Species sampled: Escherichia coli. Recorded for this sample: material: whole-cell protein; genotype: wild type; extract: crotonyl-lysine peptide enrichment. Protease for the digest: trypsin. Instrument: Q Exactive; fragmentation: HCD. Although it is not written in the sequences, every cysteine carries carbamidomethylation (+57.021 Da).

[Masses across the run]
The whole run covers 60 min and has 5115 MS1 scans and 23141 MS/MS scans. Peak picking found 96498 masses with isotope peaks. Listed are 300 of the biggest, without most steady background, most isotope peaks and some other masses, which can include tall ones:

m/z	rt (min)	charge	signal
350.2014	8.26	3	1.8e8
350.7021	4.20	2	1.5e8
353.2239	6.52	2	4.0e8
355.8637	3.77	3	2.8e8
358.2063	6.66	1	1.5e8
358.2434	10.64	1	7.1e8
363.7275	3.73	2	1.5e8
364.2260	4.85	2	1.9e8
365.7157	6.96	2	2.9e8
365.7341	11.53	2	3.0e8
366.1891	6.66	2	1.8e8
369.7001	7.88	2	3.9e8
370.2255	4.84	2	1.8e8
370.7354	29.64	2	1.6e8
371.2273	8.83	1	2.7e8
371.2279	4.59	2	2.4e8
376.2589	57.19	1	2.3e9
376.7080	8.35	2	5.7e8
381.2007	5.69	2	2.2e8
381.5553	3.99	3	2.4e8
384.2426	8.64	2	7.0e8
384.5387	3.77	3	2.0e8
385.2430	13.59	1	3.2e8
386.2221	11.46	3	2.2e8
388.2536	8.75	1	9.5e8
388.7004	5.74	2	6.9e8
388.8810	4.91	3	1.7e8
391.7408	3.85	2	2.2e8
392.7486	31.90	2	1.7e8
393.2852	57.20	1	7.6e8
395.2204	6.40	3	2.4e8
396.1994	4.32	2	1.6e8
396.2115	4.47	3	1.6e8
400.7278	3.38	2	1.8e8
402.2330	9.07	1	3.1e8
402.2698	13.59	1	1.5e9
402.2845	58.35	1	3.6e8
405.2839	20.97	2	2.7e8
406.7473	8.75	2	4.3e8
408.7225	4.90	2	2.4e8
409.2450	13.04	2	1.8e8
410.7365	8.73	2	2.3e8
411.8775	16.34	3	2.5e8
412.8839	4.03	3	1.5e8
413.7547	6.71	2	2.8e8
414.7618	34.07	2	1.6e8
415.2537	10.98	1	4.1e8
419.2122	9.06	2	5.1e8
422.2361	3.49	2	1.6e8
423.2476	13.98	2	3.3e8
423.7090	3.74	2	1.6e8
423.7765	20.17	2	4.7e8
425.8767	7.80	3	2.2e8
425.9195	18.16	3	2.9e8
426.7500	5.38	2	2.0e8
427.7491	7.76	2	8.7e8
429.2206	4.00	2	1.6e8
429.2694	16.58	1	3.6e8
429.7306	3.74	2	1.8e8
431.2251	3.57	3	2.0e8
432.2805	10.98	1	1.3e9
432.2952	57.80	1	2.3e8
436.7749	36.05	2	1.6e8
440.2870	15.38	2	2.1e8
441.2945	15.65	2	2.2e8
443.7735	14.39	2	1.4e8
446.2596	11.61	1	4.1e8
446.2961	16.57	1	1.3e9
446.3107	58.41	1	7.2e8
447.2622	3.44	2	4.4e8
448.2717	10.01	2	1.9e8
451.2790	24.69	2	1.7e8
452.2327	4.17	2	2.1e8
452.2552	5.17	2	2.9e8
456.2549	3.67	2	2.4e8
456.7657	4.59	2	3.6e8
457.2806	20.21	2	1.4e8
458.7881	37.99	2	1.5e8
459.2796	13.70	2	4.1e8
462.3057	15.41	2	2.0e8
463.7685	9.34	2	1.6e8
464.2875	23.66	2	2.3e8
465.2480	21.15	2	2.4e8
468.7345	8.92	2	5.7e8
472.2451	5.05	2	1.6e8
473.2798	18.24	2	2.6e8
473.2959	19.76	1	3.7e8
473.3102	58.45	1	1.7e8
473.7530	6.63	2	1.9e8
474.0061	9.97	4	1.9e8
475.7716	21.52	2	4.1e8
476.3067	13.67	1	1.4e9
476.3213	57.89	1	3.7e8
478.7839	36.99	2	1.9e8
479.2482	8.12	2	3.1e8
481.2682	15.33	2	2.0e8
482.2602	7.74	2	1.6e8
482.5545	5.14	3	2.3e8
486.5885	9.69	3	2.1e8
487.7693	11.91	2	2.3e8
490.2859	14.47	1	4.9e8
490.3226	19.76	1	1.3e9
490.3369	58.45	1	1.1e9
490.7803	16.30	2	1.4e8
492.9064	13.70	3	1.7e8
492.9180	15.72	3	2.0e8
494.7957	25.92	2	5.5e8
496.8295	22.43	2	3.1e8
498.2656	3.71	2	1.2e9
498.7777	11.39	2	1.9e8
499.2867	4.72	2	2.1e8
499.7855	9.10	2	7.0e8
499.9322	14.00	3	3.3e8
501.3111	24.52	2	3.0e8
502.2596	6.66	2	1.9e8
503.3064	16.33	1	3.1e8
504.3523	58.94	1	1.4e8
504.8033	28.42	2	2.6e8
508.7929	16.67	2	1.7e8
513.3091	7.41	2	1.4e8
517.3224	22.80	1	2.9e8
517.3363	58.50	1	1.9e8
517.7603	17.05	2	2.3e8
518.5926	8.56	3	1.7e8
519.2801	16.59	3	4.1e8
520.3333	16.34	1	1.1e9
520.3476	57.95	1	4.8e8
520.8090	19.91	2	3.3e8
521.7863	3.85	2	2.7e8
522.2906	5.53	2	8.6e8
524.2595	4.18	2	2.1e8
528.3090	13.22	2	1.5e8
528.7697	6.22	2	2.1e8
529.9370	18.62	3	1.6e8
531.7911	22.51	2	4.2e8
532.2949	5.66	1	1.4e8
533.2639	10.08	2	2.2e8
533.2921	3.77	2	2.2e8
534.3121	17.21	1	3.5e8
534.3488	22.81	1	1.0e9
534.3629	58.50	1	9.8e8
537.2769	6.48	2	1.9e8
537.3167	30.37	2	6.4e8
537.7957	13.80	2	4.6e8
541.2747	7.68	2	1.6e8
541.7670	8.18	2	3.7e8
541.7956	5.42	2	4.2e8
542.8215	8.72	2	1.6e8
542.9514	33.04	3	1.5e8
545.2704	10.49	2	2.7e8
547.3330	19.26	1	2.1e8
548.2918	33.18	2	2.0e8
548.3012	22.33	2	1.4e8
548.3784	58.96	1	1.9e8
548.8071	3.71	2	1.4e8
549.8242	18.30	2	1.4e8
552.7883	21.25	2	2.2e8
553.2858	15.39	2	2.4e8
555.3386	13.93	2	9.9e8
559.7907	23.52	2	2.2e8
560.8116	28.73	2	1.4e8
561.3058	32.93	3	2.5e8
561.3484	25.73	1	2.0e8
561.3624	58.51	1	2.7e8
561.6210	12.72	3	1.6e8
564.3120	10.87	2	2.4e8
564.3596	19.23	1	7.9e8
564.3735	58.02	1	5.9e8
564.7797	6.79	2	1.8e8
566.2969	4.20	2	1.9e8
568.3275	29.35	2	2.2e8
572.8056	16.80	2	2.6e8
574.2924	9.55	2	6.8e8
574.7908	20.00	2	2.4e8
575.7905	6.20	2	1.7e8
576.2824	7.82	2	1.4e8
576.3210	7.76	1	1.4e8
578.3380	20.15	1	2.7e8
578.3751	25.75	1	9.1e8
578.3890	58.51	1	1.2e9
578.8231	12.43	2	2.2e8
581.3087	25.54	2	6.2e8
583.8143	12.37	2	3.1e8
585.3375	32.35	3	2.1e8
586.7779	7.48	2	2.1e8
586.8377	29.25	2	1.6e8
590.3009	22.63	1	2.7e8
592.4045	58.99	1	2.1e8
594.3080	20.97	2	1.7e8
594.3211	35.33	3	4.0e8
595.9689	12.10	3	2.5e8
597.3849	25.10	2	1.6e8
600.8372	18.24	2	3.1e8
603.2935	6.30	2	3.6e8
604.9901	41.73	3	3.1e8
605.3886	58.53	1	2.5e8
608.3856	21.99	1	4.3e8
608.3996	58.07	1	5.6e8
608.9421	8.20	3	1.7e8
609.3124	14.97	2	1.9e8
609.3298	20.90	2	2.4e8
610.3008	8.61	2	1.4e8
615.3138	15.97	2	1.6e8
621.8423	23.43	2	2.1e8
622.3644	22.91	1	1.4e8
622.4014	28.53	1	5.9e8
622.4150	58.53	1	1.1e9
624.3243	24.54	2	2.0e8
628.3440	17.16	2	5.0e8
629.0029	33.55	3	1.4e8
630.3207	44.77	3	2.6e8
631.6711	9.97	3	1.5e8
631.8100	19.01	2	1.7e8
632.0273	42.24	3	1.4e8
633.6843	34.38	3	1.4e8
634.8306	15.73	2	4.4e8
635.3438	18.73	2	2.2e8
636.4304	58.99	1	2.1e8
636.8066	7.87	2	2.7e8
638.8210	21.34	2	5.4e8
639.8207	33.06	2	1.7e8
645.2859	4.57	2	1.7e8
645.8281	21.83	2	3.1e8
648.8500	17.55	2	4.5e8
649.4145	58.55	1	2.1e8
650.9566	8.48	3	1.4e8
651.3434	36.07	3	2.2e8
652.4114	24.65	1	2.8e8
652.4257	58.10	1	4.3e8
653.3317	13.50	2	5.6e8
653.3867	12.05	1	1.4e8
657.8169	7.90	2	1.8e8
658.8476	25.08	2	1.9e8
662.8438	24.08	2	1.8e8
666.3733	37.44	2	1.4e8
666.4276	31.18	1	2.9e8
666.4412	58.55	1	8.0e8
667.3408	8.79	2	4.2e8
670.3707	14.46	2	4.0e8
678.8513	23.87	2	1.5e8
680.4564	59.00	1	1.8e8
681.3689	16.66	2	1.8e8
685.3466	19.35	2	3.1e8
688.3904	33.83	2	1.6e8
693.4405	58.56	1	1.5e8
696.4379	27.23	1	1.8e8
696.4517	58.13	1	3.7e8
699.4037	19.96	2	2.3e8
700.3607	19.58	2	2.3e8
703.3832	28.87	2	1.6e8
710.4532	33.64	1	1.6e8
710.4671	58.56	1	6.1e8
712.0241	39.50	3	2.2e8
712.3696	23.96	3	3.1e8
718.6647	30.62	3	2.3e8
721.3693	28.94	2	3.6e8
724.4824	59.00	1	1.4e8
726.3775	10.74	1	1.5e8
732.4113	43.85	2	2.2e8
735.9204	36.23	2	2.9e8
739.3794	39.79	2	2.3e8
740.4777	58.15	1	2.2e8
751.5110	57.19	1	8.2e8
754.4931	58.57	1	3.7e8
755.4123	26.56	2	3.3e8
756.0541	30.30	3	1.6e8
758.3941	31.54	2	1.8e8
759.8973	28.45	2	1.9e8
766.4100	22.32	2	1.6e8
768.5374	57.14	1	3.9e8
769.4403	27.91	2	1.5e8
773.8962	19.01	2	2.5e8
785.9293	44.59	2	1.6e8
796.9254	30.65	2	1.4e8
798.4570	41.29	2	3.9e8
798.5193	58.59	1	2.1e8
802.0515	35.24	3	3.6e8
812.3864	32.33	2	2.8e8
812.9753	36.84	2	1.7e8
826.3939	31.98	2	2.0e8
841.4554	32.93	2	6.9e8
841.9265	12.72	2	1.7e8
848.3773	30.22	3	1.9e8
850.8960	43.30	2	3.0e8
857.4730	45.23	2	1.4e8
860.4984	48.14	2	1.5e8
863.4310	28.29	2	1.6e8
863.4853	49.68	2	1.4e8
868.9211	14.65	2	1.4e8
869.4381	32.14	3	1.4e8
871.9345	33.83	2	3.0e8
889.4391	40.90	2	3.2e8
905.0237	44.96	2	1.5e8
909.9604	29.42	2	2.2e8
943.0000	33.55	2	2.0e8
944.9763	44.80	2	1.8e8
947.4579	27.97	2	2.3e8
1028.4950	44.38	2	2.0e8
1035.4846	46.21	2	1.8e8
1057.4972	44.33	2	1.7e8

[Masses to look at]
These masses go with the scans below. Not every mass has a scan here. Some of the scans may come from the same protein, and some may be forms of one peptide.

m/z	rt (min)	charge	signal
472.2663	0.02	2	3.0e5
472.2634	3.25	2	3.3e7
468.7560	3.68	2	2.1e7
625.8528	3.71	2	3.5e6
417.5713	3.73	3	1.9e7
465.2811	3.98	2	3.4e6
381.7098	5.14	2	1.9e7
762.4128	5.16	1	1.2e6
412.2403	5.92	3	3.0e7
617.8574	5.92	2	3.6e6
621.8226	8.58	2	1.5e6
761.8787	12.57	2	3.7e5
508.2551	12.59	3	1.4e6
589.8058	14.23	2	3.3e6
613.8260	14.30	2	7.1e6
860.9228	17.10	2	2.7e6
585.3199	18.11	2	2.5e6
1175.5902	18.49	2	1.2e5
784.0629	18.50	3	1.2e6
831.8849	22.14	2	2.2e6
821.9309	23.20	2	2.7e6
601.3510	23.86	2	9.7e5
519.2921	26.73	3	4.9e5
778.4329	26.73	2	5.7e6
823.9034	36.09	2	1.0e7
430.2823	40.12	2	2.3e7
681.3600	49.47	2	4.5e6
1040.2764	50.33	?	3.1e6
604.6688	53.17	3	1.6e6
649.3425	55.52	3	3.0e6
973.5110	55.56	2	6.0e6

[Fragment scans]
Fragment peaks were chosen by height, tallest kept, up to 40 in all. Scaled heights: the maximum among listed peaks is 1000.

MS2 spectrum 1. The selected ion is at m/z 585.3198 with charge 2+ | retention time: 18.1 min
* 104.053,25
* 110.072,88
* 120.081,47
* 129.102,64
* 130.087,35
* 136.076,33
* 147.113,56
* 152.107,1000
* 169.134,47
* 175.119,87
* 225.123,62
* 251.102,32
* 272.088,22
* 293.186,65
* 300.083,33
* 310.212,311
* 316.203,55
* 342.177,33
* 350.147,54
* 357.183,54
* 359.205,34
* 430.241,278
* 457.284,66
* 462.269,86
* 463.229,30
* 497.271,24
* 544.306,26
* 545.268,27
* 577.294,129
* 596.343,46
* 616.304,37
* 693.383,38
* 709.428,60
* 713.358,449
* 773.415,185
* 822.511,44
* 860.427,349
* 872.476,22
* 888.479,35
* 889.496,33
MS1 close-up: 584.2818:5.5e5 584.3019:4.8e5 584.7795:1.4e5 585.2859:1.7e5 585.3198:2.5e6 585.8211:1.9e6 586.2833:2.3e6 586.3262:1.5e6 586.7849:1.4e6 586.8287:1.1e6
Matches:
* LK[+68.0262]FPADAPSR: 99%
Ion assignments:
* 713.358 = y7
* 860.427 = y8
* 310.212 = b2
* 430.241 = y4
* 175.119 = y1
* 457.284 = b3
* 293.186 = b2-NH3
* 357.183 = y7++
* 120.081 = imm. F
* 616.304 = y6
* 359.205 = y3
* 342.177 = y3-NH3
* 545.268 = y5

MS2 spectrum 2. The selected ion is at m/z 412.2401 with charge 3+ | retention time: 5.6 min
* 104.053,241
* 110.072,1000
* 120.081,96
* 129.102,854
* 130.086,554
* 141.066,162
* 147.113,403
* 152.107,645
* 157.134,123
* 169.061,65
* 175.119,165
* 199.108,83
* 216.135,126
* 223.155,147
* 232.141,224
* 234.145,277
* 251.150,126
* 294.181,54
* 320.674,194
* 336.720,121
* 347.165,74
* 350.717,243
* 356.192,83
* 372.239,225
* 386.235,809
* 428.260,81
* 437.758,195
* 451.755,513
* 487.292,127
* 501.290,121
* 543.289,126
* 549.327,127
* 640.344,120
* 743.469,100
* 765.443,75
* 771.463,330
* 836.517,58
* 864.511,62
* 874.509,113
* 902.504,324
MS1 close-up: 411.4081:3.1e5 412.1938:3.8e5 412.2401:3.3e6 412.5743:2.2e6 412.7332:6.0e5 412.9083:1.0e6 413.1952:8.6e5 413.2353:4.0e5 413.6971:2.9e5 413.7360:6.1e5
Matches:
* HLRPK[+68.0262]AMVSK: 99%
Ion assignments:
* 110.072 = imm. H
* 129.102 = y1-H2O
* 386.235 = b6++
* 130.086 = y1-NH3
* 451.755 = b7++
* 147.113 = y1
* 771.463 = b6
* 902.504 = b7
* 234.145 = y2
* 350.717 = b5++
* 104.053 = imm. M
* 223.155 = a2
* 549.327 = y9++
* 216.135 = y2-H2O
* 251.150 = b2
* 501.290 = b8++
* 874.509 = a7
* 743.469 = a6
* 294.181 = int PK[+68.0262]

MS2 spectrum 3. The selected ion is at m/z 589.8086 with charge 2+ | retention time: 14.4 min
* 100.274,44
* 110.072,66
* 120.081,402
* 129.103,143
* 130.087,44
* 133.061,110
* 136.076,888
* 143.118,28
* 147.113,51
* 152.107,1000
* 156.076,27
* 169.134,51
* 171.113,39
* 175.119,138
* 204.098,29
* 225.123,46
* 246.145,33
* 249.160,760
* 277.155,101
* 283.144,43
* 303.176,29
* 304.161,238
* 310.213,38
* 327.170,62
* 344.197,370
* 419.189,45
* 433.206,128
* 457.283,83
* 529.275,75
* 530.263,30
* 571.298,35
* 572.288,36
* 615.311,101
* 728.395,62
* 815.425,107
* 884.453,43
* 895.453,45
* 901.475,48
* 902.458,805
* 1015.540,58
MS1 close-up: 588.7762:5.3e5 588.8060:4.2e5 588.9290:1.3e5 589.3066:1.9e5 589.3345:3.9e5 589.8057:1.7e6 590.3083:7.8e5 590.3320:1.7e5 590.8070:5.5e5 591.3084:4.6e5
Matches: not identified

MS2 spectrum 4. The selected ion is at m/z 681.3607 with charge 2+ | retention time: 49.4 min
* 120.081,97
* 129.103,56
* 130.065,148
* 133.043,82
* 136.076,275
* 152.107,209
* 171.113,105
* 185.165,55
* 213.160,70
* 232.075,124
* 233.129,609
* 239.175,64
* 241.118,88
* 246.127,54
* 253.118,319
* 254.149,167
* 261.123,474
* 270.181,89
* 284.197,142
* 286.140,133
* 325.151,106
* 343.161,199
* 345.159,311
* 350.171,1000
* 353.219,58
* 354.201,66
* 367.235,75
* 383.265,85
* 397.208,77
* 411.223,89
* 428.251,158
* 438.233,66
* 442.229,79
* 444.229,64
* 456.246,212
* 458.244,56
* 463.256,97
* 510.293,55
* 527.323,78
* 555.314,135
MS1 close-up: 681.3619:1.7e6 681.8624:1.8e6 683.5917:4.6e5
Matches:
* GDLGLVIACLPYA: 99%
Ion assignments:
* 350.171 = y3
* 253.118 = y2
* 345.159 = int IAC
* 136.076 = imm. Y
* 456.246 = b5
* 343.161 = b4
* 428.251 = a5
* 284.197 = int LGL
* 555.314 = b6
* 286.140 = b3
* 325.151 = b4-H2O
* 463.256 = y4
* 270.181 = int GLV
* 383.265 = int LGLV
* 133.043 = imm. C(cam)
* 438.233 = b5-H2O
* 444.229 = int VIAC
* 458.244 = int IACL

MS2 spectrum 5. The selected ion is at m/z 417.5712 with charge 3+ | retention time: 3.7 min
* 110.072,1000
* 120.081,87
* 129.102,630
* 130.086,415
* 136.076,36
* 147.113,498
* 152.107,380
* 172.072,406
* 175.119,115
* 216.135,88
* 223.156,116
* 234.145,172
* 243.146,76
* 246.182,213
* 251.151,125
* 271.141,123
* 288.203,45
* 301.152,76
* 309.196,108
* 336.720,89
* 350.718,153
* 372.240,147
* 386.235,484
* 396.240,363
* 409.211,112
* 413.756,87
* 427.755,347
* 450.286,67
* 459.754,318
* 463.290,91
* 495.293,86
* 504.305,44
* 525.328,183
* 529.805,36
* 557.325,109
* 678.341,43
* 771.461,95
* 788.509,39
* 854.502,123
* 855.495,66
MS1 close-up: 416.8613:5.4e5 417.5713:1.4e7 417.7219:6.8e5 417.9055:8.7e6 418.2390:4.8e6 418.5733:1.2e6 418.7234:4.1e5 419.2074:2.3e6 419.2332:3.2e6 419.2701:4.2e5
Compared with scan 2, the neutral mass is about 15.99 Da heavier. The peaks in common include scan 2's b2, b5++, b6, b6++, y1 and y2. Moved by the same mass, divided by the ion's charge: scan 2's b7++ to 459.754, y9++ to 557.325.
Matches:
* HLRPK[+68.0262]AM[+15.9949]VSK: 99%
Ion assignments:
* 110.072 = imm. H
* 129.102 = y1-H2O
* 147.113 = y1
* 386.235 = b6++
* 130.086 = y1-NH3
* 396.240 = precursor-CH4SO+++
* 459.754 = b7++
* 525.328 = y9-CH4SO++
* 234.145 = y2
* 350.718 = b5++
* 251.151 = b2
* 854.502 = b7-CH4SO
* 223.156 = a2
* 557.325 = y9++
* 771.461 = b6
* 216.135 = y2-H2O
* 450.286 = int RPK[+68.0262]
* 504.305 = b4

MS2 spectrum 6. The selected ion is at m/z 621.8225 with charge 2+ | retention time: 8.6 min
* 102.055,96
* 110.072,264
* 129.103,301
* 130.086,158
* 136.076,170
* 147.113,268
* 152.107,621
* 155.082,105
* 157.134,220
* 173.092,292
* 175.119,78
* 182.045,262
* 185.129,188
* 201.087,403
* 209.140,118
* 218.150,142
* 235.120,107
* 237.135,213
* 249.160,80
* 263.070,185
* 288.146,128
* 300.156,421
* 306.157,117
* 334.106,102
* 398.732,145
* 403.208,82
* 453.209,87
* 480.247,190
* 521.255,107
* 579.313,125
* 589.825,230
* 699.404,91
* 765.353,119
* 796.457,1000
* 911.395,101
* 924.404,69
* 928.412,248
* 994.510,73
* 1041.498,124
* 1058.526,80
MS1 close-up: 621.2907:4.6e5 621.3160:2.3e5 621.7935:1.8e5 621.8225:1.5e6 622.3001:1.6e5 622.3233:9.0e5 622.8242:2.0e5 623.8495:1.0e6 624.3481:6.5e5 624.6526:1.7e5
Matches:
* LADM[+15.9949]PGEK[+68.0262]VAK: 99%
Ion assignments:
* 796.457 = y7
* 300.156 = b3
* 129.103 = y1-H2O
* 147.113 = y1
* 589.825 = precursor-CH4SO++
* 157.134 = a2
* 480.247 = b5-CH4SO
* 185.129 = b2
* 130.086 = y1-NH3
* 398.732 = y7++
* 218.150 = y2
* 579.313 = int PGEK[+68.0262]V
* 1041.498 = y9-NH3
* 521.255 = y9-NH3++
* 334.106 = int ADM[+15.9949]
* 102.055 = imm. E
* 699.404 = y6
* 1058.526 = y9

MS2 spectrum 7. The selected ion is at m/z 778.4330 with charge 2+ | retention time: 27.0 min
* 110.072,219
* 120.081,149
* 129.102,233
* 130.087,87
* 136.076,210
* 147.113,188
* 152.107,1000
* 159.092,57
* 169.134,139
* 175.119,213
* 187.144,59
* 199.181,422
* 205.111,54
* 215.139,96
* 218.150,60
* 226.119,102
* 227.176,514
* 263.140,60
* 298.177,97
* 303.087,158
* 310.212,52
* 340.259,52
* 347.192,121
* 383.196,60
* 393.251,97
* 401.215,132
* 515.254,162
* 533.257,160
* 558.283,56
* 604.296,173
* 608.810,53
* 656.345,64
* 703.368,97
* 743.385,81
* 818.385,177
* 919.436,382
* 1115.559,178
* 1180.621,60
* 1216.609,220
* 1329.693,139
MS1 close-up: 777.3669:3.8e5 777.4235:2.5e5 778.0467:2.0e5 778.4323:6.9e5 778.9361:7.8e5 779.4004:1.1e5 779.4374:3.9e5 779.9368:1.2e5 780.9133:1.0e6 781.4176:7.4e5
Matches:
* ILLTK[+68.0262]TDVAGEAEK: 99%
Ion assignments:
* 227.176 = b2
* 199.181 = a2
* 919.436 = y9
* 129.102 = y1-H2O
* 1216.609 = y11
* 147.113 = y1
* 1115.559 = y10
* 818.385 = y8
* 604.296 = y6
* 533.257 = y5
* 1329.693 = y12
* 347.192 = y3
* 298.177 = int TK[+68.0262]
* 703.368 = y7
* 215.139 = int LT
* 130.087 = y1-NH3
* 656.345 = y12-H2O++
* 187.144 = int LT-CO
* 558.283 = y10++
* 608.810 = y11++
* 340.259 = b3

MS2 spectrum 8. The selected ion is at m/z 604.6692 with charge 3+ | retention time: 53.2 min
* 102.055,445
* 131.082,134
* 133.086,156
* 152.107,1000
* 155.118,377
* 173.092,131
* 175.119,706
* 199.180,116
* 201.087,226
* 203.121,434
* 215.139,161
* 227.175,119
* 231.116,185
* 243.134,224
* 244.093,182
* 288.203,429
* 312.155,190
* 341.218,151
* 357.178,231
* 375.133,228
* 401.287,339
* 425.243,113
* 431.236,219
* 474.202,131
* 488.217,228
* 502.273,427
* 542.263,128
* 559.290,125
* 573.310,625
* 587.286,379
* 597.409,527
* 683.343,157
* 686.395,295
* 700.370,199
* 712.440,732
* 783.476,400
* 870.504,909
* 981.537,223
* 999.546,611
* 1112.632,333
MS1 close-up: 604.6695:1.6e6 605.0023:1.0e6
Matches:
* VMENLLLESADK[+68.0262]LLR: 99%
Ion assignments:
* 870.504 = y7
* 712.440 = y5
* 175.119 = y1
* 999.546 = y8
* 597.409 = y4
* 102.055 = imm. E
* 203.121 = a2
* 288.203 = y2
* 783.476 = y6
* 587.286 = b5
* 401.287 = y3
* 1112.632 = y9
* 357.178 = int ENL
* 488.217 = int MENL
* 375.133 = int MEN
* 243.134 = int LE
* 981.537 = y8-H2O
* 700.370 = b6
* 312.155 = int DK[+68.0262]
* 231.116 = b2
* 244.093 = int EN
* 215.139 = int LE-CO
* 683.343 = b6-NH3
* 341.218 = int NLL
* 474.202 = b4
* 559.290 = a5
* 227.175 = int LL
* 199.180 = int LL-CO

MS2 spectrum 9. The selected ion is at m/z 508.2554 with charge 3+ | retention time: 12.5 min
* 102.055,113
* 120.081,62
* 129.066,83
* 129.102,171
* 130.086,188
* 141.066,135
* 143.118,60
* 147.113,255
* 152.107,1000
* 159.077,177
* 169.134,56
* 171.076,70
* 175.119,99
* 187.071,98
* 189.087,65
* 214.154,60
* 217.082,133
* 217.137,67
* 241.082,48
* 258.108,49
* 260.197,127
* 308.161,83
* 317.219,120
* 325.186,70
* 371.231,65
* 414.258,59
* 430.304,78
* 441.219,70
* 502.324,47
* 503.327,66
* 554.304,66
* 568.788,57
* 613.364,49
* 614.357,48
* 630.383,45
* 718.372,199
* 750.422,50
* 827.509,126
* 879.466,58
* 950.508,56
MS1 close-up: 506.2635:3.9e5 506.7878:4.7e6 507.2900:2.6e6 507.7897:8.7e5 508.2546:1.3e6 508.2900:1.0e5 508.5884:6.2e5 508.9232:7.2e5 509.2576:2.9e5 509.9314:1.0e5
Matches:
* TDVAGEAEK[+68.0262]LHER: 90%
Ion assignments:
* 217.082 = b2
* 102.055 = imm. E
* 175.119 = y1
* 441.219 = y3
* 554.304 = y4
* 189.087 = a2
* 879.466 = y6
* 568.788 = y9++
* 950.508 = y7
* 750.422 = y5

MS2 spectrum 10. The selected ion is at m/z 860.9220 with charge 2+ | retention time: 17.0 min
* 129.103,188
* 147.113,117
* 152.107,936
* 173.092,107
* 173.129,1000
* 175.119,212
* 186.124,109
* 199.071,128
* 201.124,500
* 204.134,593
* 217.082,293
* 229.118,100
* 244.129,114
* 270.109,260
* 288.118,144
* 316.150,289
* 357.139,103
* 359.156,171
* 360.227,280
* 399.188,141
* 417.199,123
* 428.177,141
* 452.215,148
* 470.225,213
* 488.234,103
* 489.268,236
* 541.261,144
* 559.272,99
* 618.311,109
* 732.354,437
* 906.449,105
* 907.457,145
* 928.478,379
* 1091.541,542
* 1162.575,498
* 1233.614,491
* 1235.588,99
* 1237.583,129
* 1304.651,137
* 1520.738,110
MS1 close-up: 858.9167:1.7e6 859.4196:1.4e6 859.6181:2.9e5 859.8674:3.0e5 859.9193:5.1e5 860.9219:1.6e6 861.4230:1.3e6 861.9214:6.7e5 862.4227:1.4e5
Matches:
* SIDTAAAYK[+68.0262]NEEGVGK: 99%
Ion assignments:
* 173.129 = a2
* 204.134 = y2
* 1091.541 = y9
* 201.124 = b2
* 1162.575 = y10
* 1233.614 = y11
* 732.354 = y7
* 928.478 = y8
* 217.082 = int DT
* 316.150 = b3
* 360.227 = y4
* 270.109 = int DTA-H2O
* 489.268 = y5
* 470.225 = b5-H2O
* 129.103 = y1-H2O
* 359.156 = int DTAA
* 288.118 = int DTA
* 541.261 = b6-H2O
* 399.188 = b4-H2O
* 1304.651 = y12
* 199.071 = int DT-H2O
* 417.199 = b4
* 147.113 = y1
* 244.129 = int TAA
* 1520.738 = y14
* 186.124 = y2-H2O
* 618.311 = y6
* 173.092 = int TA
* 488.234 = b5
* 229.118 = int ID
* 559.272 = b6

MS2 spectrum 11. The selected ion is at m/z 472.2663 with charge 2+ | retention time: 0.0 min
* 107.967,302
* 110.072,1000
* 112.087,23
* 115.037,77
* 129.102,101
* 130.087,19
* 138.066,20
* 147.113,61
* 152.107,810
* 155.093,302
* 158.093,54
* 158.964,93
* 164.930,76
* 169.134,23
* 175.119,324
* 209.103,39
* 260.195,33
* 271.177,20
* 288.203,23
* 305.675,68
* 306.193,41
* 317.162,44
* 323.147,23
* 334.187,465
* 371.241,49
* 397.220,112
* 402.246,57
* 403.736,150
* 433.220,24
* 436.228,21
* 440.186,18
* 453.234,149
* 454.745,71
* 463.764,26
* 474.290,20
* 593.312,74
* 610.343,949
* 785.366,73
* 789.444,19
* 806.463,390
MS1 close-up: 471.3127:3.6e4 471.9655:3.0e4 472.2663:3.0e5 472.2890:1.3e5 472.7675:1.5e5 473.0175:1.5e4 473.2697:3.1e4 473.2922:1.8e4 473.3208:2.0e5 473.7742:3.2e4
Matches:
* HK[+68.0262]HANLR: 99%
Ion assignments:
* 110.072 = imm. H
* 610.343 = y5
* 334.187 = b2
* 806.463 = y6
* 175.119 = y1
* 403.736 = y6++
* 453.234 = b3-H2O
* 593.312 = y5-NH3
* 305.675 = y5++
* 402.246 = y3
* 158.093 = y1-NH3
* 317.162 = b2-NH3
* 306.193 = a2
* 209.103 = int HA
* 112.087 = imm. R-NH3
* 323.147 = int HAN
* 288.203 = y2
* 436.228 = int HANL
* 271.177 = y2-NH3
* 789.444 = y6-NH3

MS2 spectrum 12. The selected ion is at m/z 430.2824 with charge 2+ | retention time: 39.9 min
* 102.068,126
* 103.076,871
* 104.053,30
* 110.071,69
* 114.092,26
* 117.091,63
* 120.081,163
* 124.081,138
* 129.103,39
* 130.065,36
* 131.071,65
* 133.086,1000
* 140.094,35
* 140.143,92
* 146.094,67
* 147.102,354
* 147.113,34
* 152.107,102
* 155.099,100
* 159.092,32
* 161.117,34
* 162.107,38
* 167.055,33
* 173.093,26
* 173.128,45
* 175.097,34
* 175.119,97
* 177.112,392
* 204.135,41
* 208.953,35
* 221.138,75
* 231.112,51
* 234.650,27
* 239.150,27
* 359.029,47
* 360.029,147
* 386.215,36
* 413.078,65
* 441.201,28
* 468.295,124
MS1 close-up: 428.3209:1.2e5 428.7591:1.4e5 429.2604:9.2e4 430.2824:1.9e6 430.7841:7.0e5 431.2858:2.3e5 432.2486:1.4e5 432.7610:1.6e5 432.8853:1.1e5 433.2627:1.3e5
Matches: unassigned

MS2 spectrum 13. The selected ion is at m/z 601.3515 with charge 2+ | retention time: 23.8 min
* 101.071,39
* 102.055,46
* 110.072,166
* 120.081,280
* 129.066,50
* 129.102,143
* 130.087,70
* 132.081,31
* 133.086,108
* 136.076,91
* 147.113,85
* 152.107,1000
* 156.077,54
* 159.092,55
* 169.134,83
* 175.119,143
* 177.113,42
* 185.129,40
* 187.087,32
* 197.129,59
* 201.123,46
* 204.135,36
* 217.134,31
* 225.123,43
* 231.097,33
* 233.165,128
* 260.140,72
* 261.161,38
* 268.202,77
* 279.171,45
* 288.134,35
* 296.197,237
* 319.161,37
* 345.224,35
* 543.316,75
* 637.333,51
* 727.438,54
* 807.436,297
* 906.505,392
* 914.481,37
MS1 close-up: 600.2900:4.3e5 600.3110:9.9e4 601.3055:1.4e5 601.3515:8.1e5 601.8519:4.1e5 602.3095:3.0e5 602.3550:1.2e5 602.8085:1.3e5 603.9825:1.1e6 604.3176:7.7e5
Matches:
* VK[+68.0262]VGLYEAVR: 99%
Ion assignments:
* 906.505 = y8
* 807.436 = y7
* 296.197 = b2
* 175.119 = y1
* 136.076 = imm. Y
* 268.202 = a2
* 637.333 = y5
* 102.055 = imm. E
* 279.171 = b2-NH3
* 345.224 = y3

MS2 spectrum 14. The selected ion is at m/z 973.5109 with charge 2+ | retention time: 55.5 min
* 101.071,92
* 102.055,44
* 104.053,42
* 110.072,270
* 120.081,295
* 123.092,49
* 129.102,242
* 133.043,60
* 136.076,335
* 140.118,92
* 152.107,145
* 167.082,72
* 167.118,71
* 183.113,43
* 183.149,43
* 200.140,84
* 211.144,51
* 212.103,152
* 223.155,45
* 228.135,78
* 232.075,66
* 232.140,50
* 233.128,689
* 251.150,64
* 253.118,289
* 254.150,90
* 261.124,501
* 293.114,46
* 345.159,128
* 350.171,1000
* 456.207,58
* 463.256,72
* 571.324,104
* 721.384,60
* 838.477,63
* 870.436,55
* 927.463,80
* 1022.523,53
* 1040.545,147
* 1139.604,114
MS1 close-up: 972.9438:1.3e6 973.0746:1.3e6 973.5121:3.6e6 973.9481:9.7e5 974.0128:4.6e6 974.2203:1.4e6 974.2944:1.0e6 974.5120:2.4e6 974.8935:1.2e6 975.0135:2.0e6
Compared with scan 4, the neutral mass is about 584.30 Da heavier. Recurring here: scan 4's y2, y3 and y4. Shifted by that mass: that scan's b3 to 870.436 (b8 here), b4 to 927.463 (b9 here), b5 to 1040.545 (b10 here), b6 to 1139.604 (b11 here).
Matches:
* AMVSK[+68.0262]GDLGLVIACLPYA: 90%
Ion assignments:
* 350.171 = y3
* 136.076 = imm. Y
* 253.118 = y2
* 1040.545 = b10
* 345.159 = int IAC
* 1139.604 = b11
* 927.463 = b9
* 463.256 = y4
* 133.043 = imm. C(cam)
* 456.207 = int SK[+68.0262]GD
* 870.436 = b8
* 1022.523 = b10-H2O
* 104.053 = imm. M

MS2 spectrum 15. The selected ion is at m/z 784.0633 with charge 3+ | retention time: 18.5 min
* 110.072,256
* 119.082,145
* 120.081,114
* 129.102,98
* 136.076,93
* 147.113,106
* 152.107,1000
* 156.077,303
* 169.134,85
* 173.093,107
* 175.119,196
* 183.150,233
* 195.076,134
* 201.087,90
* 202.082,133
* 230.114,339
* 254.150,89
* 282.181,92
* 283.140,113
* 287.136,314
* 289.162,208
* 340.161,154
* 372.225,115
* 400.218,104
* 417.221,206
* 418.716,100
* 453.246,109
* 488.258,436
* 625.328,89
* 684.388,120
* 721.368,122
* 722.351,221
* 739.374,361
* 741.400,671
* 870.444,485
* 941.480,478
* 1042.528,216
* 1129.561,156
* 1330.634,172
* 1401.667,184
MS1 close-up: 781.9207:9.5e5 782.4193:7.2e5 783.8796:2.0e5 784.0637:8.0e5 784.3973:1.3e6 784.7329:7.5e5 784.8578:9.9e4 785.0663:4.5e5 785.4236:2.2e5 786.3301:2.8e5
Matches:
* TQGLGPANPIASNSTAEGK[+68.0262]AQNR: 99%
Ion assignments:
* 741.400 = y6
* 870.444 = y7
* 941.480 = y8
* 488.258 = y4
* 739.374 = b8
* 230.114 = b2
* 287.136 = b3
* 722.351 = b8-NH3
* 1042.528 = y9
* 289.162 = y2
* 417.221 = y3
* 175.119 = y1
* 1401.667 = y13
* 1330.634 = y12
* 1129.561 = y10
* 340.161 = int GPAN
* 202.082 = int SN
* 721.368 = b8-H2O
* 372.225 = a4
* 283.140 = int PAN
* 453.246 = int GK[+68.0262]AQ
* 173.093 = int TA
* 400.218 = b4
* 282.181 = int PIA
* 201.087 = int AE
* 254.150 = int GK[+68.0262]
* 625.328 = b7

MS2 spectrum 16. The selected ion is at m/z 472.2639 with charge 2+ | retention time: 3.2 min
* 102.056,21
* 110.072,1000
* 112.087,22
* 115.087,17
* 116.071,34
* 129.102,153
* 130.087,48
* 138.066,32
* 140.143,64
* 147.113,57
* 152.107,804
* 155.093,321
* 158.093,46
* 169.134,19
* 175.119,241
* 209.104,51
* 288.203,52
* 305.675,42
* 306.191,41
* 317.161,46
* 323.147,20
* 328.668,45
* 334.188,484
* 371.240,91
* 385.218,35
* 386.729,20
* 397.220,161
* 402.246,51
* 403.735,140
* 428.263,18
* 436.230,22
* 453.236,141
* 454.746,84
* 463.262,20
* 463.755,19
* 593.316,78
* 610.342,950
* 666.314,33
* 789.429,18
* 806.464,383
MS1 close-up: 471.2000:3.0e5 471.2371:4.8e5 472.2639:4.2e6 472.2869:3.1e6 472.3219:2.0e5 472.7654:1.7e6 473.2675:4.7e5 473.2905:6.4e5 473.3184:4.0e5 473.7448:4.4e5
The same precursor as scan 11, but 3 min later. The peaks in common include scan 11's b2, y1, y2, y3, y5, y5++, y6 and y6++.
Matches:
* HK[+68.0262]HANLR: 99%
Ion assignments:
* 110.072 = imm. H
* 610.342 = y5
* 334.188 = b2
* 806.464 = y6
* 175.119 = y1
* 453.236 = b3-H2O
* 403.735 = y6++
* 593.316 = y5-NH3
* 288.203 = y2
* 402.246 = y3
* 209.104 = int HA
* 158.093 = y1-NH3
* 317.161 = b2-NH3
* 328.668 = b5++
* 305.675 = y5++
* 306.191 = a2
* 385.218 = y3-NH3
* 436.230 = int HANL
* 112.087 = imm. R-NH3
* 323.147 = int HAN
* 463.262 = precursor-H2O++
* 463.755 = precursor-NH3++

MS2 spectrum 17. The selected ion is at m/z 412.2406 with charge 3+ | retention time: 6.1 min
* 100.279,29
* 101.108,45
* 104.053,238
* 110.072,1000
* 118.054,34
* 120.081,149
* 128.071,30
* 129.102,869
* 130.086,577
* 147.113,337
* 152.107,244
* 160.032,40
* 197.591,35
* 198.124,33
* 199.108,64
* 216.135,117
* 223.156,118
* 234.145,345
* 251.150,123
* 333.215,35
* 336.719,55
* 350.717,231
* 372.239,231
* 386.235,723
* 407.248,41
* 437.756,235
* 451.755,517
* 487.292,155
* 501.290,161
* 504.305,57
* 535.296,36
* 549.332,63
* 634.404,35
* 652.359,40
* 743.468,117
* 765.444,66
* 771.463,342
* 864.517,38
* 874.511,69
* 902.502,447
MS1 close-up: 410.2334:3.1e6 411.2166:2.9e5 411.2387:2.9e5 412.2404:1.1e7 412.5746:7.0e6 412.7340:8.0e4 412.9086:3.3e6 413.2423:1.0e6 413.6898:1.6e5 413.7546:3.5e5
Same precursor as scan 2. The peaks in common include that scan's b6, b6++, b7, b7++, b8++, y1, y2 and y9++.
Matches:
* HLRPK[+68.0262]AMVSK: 99%
Ion assignments:
* 110.072 = imm. H
* 129.102 = y1-H2O
* 386.235 = b6++
* 130.086 = y1-NH3
* 451.755 = b7++
* 902.502 = b7
* 234.145 = y2
* 771.463 = b6
* 147.113 = y1
* 104.053 = imm. M
* 350.717 = b5++
* 501.290 = b8++
* 251.150 = b2
* 223.156 = a2
* 743.468 = a6
* 216.135 = y2-H2O
* 874.511 = a7
* 549.332 = y9++
* 504.305 = b4
* 101.108 = imm. K
* 407.248 = b3
* 535.296 = y5
* 333.215 = y3

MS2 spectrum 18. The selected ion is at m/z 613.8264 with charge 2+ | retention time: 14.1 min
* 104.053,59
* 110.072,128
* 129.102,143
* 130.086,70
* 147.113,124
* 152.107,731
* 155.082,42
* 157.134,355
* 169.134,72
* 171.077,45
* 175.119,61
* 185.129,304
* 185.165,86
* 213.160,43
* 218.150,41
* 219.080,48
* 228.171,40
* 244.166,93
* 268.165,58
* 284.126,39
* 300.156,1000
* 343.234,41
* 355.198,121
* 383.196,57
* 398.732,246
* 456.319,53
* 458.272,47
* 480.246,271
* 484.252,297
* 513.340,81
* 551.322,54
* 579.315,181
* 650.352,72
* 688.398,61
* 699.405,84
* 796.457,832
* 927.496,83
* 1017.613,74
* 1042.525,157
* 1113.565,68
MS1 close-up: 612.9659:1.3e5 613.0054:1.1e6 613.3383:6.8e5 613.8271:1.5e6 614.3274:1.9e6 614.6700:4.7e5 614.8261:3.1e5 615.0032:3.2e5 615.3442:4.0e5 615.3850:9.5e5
Compared with scan 6, this peptide measures about 15.99 Da lighter. The peaks in common include scan 6's b2, b3, y1, y2, y6, y7 and y7++. Shifted by that mass: that scan's y9 to 1042.525.
Matches:
* LADMPGEK[+68.0262]VAK: 99%
Ion assignments:
* 300.156 = b3
* 796.457 = y7
* 157.134 = a2
* 185.129 = b2
* 480.246 = int PGEK[+68.0262]
* 398.732 = y7++
* 579.315 = int PGEK[+68.0262]V
* 1042.525 = y9
* 129.102 = y1-H2O
* 147.113 = y1
* 699.405 = y6
* 927.496 = y8
* 513.340 = y4
* 650.352 = int PGEK[+68.0262]VA
* 130.086 = y1-NH3
* 1113.565 = y10
* 104.053 = imm. M
* 383.196 = int GEK[+68.0262]
* 155.082 = int PG
* 218.150 = y2
* 284.126 = int PGE

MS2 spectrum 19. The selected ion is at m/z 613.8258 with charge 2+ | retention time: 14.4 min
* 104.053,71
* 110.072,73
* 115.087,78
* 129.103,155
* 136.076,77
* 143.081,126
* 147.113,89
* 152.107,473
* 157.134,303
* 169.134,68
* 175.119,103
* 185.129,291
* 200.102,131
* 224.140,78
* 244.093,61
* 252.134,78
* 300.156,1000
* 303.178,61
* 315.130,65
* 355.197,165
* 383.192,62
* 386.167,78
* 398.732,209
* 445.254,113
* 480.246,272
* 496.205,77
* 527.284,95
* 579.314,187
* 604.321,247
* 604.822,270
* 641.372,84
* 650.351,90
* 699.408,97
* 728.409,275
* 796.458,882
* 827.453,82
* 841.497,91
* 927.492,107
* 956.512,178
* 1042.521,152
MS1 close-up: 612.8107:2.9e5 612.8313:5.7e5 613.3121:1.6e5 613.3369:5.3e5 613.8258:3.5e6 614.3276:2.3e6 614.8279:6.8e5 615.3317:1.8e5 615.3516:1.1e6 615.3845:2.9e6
The same precursor as scan 18 and at about the same time. Recurring here: scan 18's b2, b3, y1, y6, y7, y7++, y8 and y9.
Matches:
* LADMPGEK[+68.0262]VAK: 99%
Ion assignments:
* 300.156 = b3
* 796.458 = y7
* 157.134 = a2
* 185.129 = b2
* 480.246 = int PGEK[+68.0262]
* 604.822 = precursor-H2O++
* 398.732 = y7++
* 579.314 = int PGEK[+68.0262]V
* 129.103 = y1-H2O
* 1042.521 = y9
* 927.492 = y8
* 699.408 = y6
* 650.351 = int PGEK[+68.0262]VA
* 147.113 = y1
* 104.053 = imm. M
* 383.192 = int GEK[+68.0262]

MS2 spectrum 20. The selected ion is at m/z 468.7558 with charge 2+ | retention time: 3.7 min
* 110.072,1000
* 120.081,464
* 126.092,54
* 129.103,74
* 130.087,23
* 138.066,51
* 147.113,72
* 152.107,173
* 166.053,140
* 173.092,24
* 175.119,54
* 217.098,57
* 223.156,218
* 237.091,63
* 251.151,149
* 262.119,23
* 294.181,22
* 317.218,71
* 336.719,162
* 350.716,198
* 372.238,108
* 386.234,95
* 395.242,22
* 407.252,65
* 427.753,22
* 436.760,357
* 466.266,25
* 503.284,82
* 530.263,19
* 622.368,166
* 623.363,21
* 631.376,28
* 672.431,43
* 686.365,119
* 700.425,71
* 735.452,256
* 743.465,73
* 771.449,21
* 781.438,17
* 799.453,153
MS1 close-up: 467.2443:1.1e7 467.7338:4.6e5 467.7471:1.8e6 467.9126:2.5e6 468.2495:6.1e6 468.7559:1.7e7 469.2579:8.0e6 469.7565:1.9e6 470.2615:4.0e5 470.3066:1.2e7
Relative to scan 5, the neutral mass is about 314.19 Da lighter. Recurring here: that scan's b2, b5++ and b6++.
Matches:
* HLRPK[+68.0262]AM[+15.9949]: 90%
Ion assignments:
* 110.072 = imm. H
* 436.760 = precursor-CH4SO++
* 735.452 = y6-CH4SO
* 223.156 = a2
* 350.716 = b5++
* 622.368 = y5-CH4SO
* 799.453 = y6
* 251.151 = b2
* 166.053 = y1
* 686.365 = y5
* 386.234 = b6++
* 700.425 = b5
* 407.252 = b3
* 237.091 = y2
* 672.431 = a5
* 466.266 = y4-CH4SO
* 173.092 = y2-CH4SO
* 294.181 = int PK[+68.0262]
* 530.263 = y4

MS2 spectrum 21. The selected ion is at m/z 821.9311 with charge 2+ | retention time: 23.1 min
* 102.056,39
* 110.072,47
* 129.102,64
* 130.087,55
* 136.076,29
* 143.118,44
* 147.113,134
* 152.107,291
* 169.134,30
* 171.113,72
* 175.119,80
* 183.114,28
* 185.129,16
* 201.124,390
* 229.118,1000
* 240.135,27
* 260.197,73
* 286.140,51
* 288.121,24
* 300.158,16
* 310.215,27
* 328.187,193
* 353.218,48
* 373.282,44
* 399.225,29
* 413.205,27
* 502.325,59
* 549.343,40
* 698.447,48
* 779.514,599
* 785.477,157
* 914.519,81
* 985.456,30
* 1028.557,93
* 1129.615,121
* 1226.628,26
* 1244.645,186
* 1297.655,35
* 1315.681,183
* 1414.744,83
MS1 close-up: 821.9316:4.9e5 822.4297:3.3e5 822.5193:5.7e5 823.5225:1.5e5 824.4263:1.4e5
Matches:
* VEVADTNESK[+68.0262]ELLK: 99%
Ion assignments:
* 229.118 = b2
* 201.124 = a2
* 328.187 = b3
* 1244.645 = y10
* 1315.681 = y11
* 785.477 = y6
* 147.113 = y1
* 1129.615 = y9
* 1028.557 = y8
* 1414.744 = y12
* 914.519 = y7
* 260.197 = y2
* 171.113 = int VA
* 129.102 = y1-H2O
* 502.325 = y4
* 130.087 = y1-NH3
* 286.140 = int VAD
* 698.447 = y5
* 143.118 = int VA-CO
* 373.282 = y3
* 102.056 = imm. E
* 1297.655 = y11-H2O
* 399.225 = b4
* 413.205 = int ESK[+68.0262]
* 1226.628 = y10-H2O
* 288.121 = int ADT
* 300.158 = int EVA

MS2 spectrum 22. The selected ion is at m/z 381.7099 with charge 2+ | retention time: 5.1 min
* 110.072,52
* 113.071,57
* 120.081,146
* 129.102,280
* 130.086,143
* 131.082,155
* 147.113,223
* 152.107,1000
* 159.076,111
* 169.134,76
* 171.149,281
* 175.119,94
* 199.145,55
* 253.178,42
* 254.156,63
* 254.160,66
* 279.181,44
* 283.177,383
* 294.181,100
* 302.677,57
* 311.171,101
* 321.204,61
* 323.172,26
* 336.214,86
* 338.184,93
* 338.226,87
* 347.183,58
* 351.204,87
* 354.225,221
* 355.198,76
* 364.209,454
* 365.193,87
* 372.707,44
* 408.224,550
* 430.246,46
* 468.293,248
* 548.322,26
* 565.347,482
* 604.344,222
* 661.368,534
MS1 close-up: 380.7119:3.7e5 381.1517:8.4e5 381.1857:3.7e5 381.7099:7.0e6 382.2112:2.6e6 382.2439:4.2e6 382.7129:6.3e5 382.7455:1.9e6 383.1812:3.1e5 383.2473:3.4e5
Matches:
* TGK[+68.0262]GGFK: 99%
Ion assignments:
* 408.224 = y4
* 661.368 = y6
* 129.102 = y1-H2O
* 147.113 = y1
* 604.344 = y5
* 131.082 = a2
* 120.081 = imm. F
* 130.086 = y1-NH3
* 159.076 = b2
* 311.171 = int GK[+68.0262]G
* 294.181 = y2
* 351.204 = y3
* 355.198 = b3
* 302.677 = y5++
* 372.707 = precursor-H2O++

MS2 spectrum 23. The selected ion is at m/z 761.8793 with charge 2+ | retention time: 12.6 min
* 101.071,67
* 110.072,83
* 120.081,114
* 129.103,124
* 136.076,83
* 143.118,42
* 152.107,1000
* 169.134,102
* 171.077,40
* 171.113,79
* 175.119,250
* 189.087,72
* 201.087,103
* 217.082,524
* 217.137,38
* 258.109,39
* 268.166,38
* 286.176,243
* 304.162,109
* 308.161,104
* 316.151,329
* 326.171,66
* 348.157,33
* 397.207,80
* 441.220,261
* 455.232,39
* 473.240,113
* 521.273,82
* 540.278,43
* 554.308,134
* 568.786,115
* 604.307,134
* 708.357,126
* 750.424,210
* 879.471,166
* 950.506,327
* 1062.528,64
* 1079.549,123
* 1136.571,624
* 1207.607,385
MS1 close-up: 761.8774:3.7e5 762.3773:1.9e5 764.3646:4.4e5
Same neutral mass as scan 9, at another charge and at about the same time. Shared peaks include scan 9's b2, y1, y3, y4, y5, y6, y7 and y9++.
Matches:
* TDVAGEAEK[+68.0262]LHER: 99%
Ion assignments:
* 1136.571 = y9
* 217.082 = b2
* 1207.607 = y10
* 316.151 = b3
* 950.506 = y7
* 441.220 = y3
* 175.119 = y1
* 750.424 = y5
* 879.471 = y6
* 604.307 = y10++
* 554.308 = y4
* 1079.549 = y8
* 568.786 = y9++
* 304.162 = y2
* 308.161 = int EK[+68.0262]-H2O
* 201.087 = int EA
* 110.072 = imm. H
* 397.207 = int AEK[+68.0262]
* 171.113 = int VA
* 189.087 = a2
* 326.171 = int EK[+68.0262]
* 1062.528 = y8-NH3
* 540.278 = y8++
* 143.118 = int VA-CO
* 258.109 = int AGE

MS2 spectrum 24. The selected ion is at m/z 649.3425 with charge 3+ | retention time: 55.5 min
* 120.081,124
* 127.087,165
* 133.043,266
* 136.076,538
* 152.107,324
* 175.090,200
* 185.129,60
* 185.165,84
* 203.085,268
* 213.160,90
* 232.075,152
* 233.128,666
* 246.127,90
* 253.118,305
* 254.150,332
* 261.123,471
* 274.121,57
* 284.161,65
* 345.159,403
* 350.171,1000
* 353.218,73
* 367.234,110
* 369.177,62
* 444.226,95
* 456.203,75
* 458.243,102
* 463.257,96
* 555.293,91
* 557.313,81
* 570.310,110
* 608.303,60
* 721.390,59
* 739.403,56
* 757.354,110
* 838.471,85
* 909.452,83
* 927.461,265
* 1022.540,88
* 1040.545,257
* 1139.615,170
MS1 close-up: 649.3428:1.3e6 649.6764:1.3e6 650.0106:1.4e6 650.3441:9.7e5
Same neutral mass as scan 14, in a different charge state and at about the same time. Recurring here: that scan's b9, b10, b11, y2, y3 and y4.
Matches:
* AMVSK[+68.0262]GDLGLVIACLPYA: 90%
Ion assignments:
* 350.171 = y3
* 233.128 = int PY-CO
* 136.076 = imm. Y
* 261.123 = int PY
* 345.159 = int IAC
* 254.150 = int K[+68.0262]G
* 253.118 = y2
* 203.085 = b2
* 133.043 = imm. C(cam)
* 927.461 = b9
* 1040.545 = b10
* 175.090 = a2
* 1139.615 = b11
* 232.075 = int AC
* 570.310 = b11++
* 757.354 = b7
* 458.243 = int IACL
* 463.257 = y4
* 444.226 = int VIAC
* 246.127 = int CL-CO
* 213.160 = int LV
* 1022.540 = b10-H2O
* 185.165 = int LV-CO
* 909.452 = b9-H2O
* 284.161 = int SK[+68.0262]
* 369.177 = int K[+68.0262]GD
* 185.129 = int IA
* 274.121 = int CL

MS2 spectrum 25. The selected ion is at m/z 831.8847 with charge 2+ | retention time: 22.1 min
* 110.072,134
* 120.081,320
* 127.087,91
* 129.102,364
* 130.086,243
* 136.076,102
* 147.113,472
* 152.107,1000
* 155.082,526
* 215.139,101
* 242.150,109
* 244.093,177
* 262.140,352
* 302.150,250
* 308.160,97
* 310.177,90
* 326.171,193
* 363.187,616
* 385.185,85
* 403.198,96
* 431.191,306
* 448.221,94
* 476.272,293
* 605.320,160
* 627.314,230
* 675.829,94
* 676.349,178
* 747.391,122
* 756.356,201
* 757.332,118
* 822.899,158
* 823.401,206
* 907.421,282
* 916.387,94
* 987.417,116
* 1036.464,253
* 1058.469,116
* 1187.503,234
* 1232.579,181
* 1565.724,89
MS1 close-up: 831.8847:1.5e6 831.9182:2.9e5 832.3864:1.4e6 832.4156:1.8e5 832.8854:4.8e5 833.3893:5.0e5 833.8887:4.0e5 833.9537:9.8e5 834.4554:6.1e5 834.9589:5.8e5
Matches:
* PGFEK[+68.0262]ECAAEITDK: 90%
Ion assignments:
* 363.187 = y3
* 155.082 = b2
* 147.113 = y1
* 129.102 = y1-H2O
* 262.140 = y2
* 120.081 = imm. F
* 431.191 = b4
* 476.272 = y4
* 907.421 = y8
* 1036.464 = y9
* 302.150 = b3
* 130.086 = y1-NH3
* 1187.503 = b10
* 627.314 = b5
* 756.356 = b6
* 326.171 = int EK[+68.0262]
* 1232.579 = y10
* 676.349 = y6
* 605.320 = y5
* 747.391 = y7
* 1058.469 = b9
* 987.417 = b8
* 215.139 = int IT
* 308.160 = int EK[+68.0262]-H2O
* 403.198 = a4
* 916.387 = b7
* 127.087 = a2
* 1565.724 = y13

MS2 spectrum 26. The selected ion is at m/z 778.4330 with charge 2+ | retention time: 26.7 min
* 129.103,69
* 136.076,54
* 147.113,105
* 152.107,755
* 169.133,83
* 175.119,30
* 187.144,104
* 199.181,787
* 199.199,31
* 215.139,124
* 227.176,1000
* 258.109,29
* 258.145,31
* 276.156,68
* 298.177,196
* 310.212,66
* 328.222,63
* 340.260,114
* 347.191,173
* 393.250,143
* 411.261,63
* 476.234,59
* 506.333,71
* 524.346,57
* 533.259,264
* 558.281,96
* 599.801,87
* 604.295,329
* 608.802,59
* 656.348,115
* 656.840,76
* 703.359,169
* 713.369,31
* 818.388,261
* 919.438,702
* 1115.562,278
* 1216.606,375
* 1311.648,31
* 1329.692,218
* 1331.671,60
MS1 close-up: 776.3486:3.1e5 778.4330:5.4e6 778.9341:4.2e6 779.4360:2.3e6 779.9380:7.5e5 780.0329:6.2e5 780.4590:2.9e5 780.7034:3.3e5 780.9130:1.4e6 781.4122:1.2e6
The same precursor as scan 7 and at about the same time. The peaks in common include scan 7's y7, y8, y9, y10, y10++, y11, y11++ and y12.
Matches:
* ILLTK[+68.0262]TDVAGEAEK: 99%
Ion assignments:
* 227.176 = b2
* 199.181 = a2
* 919.438 = y9
* 1216.606 = y11
* 604.295 = y6
* 1115.562 = y10
* 533.259 = y5
* 818.388 = y8
* 1329.692 = y12
* 298.177 = int TK[+68.0262]
* 347.191 = y3
* 703.359 = y7
* 393.250 = int LTK[+68.0262]-H2O
* 215.139 = int LT
* 656.348 = y12-H2O++
* 340.260 = b3
* 147.113 = y1
* 187.144 = int LT-CO
* 558.281 = y10++
* 599.801 = y11-H2O++
* 656.840 = y12-NH3++
* 129.103 = y1-H2O
* 276.156 = y2
* 310.212 = int LLT-H2O
* 411.261 = int LTK[+68.0262]
* 328.222 = int LLT
* 476.234 = y4
* 608.802 = y11++
* 524.346 = int LLTK[+68.0262]
* 258.145 = y2-H2O
* 713.369 = y13-NH3++
* 258.109 = int AGE

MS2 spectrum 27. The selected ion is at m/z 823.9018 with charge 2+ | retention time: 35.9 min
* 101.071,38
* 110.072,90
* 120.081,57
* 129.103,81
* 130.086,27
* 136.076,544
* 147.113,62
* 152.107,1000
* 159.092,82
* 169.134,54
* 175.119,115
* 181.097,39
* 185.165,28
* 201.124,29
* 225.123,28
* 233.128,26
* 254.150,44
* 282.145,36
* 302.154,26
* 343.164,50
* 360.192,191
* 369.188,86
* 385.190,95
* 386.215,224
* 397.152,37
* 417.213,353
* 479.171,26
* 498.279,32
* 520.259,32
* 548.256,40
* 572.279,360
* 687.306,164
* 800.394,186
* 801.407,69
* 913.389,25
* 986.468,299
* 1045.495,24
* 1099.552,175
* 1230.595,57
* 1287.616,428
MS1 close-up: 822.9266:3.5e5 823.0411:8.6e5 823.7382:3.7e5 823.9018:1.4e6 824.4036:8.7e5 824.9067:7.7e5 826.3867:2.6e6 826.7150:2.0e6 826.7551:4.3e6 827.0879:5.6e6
Matches:
* YK[+68.0262]GMLWIDGEPNR: 99%
Ion assignments:
* 136.076 = imm. Y
* 1287.616 = y11
* 572.279 = y5
* 417.213 = b3
* 986.468 = y8
* 386.215 = y3
* 360.192 = b2
* 800.394 = y7
* 1099.552 = y9
* 687.306 = y6
* 175.119 = y1
* 385.190 = int K[+68.0262]GM
* 369.188 = y3-NH3
* 159.092 = imm. W
* 1230.595 = y10
* 343.164 = b2-NH3
* 254.150 = int K[+68.0262]G
* 548.256 = b4
* 520.259 = a4
* 302.154 = int GML

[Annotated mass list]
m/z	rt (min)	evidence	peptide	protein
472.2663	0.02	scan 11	HK[+68.0262]HANLR	rpmI
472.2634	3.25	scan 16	HK[+68.0262]HANLR	rpmI
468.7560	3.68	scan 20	HLRPK[+68.0262]AM[+15.9949]	rpmI
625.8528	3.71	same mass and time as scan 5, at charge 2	HLRPK[+68.0262]AM[+15.9949]VSK	rpmI
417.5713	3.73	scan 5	HLRPK[+68.0262]AM[+15.9949]VSK	rpmI
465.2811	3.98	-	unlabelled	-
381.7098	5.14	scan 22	TGK[+68.0262]GGFK	rpmI
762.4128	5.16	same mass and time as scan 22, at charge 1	TGK[+68.0262]GGFK	rpmI
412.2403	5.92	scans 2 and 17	HLRPK[+68.0262]AMVSK	rpmI
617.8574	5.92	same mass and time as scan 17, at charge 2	HLRPK[+68.0262]AMVSK	rpmI
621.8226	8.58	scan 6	LADM[+15.9949]PGEK[+68.0262]VAK	menC
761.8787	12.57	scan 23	TDVAGEAEK[+68.0262]LHER	yjiA
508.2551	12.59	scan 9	TDVAGEAEK[+68.0262]LHER	yjiA
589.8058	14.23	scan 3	unlabelled	-
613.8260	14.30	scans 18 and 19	LADMPGEK[+68.0262]VAK	menC
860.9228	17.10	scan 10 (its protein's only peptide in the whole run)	SIDTAAAYK[+68.0262]NEEGVGK	dkgA (rests on one peptide)
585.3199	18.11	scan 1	LK[+68.0262]FPADAPSR	rlmM
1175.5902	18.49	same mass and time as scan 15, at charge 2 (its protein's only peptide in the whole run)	TQGLGPANPIASNSTAEGK[+68.0262]AQNR	yiaD (rests on one peptide)
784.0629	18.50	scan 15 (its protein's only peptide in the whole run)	TQGLGPANPIASNSTAEGK[+68.0262]AQNR	yiaD (rests on one peptide)
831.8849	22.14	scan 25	PGFEK[+68.0262]ECAAEITDK	rlmM
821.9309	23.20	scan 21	VEVADTNESK[+68.0262]ELLK	rlmM
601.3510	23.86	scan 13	VK[+68.0262]VGLYEAVR	menC
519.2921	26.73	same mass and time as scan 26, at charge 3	ILLTK[+68.0262]TDVAGEAEK	yjiA
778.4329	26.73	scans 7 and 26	ILLTK[+68.0262]TDVAGEAEK	yjiA
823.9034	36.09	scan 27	YK[+68.0262]GMLWIDGEPNR	yjiA
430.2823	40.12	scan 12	unlabelled	-
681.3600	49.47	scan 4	GDLGLVIACLPYA	rpmI
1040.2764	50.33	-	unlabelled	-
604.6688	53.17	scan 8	VMENLLLESADK[+68.0262]LLR	yjiA
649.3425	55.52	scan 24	AMVSK[+68.0262]GDLGLVIACLPYA	rpmI
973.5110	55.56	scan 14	AMVSK[+68.0262]GDLGLVIACLPYA	rpmI

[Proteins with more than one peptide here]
- Scans 1, 21 and 25: 3 peptides of Ribosomal RNA large subunit methyltransferase M (rlmM, P0ADR7). These scans cover residues 10-23, 105-118 and 178-187 of its 366 residues.
- Scans 2, 4, 5, 11, 14, 16, 17, 20, 22 and 24: 6 peptides of Large ribosomal subunit protein bL35 (rpmI, P0A7Q2). These scans cover residues 17-30 and 43-65 of its 65 residues.
- Scans 6, 13, 18 and 19: 2 peptides of o-succinylbenzoate synthase (menC, P58484). These scans cover residues 121-141 of its 320 residues.
- Scans 7, 8, 9, 23, 26 and 27: 4 peptides of Zinc chaperone YjiA (yjiA, P24203). These scans cover residues 155-172 and 243-270 of its 318 residues.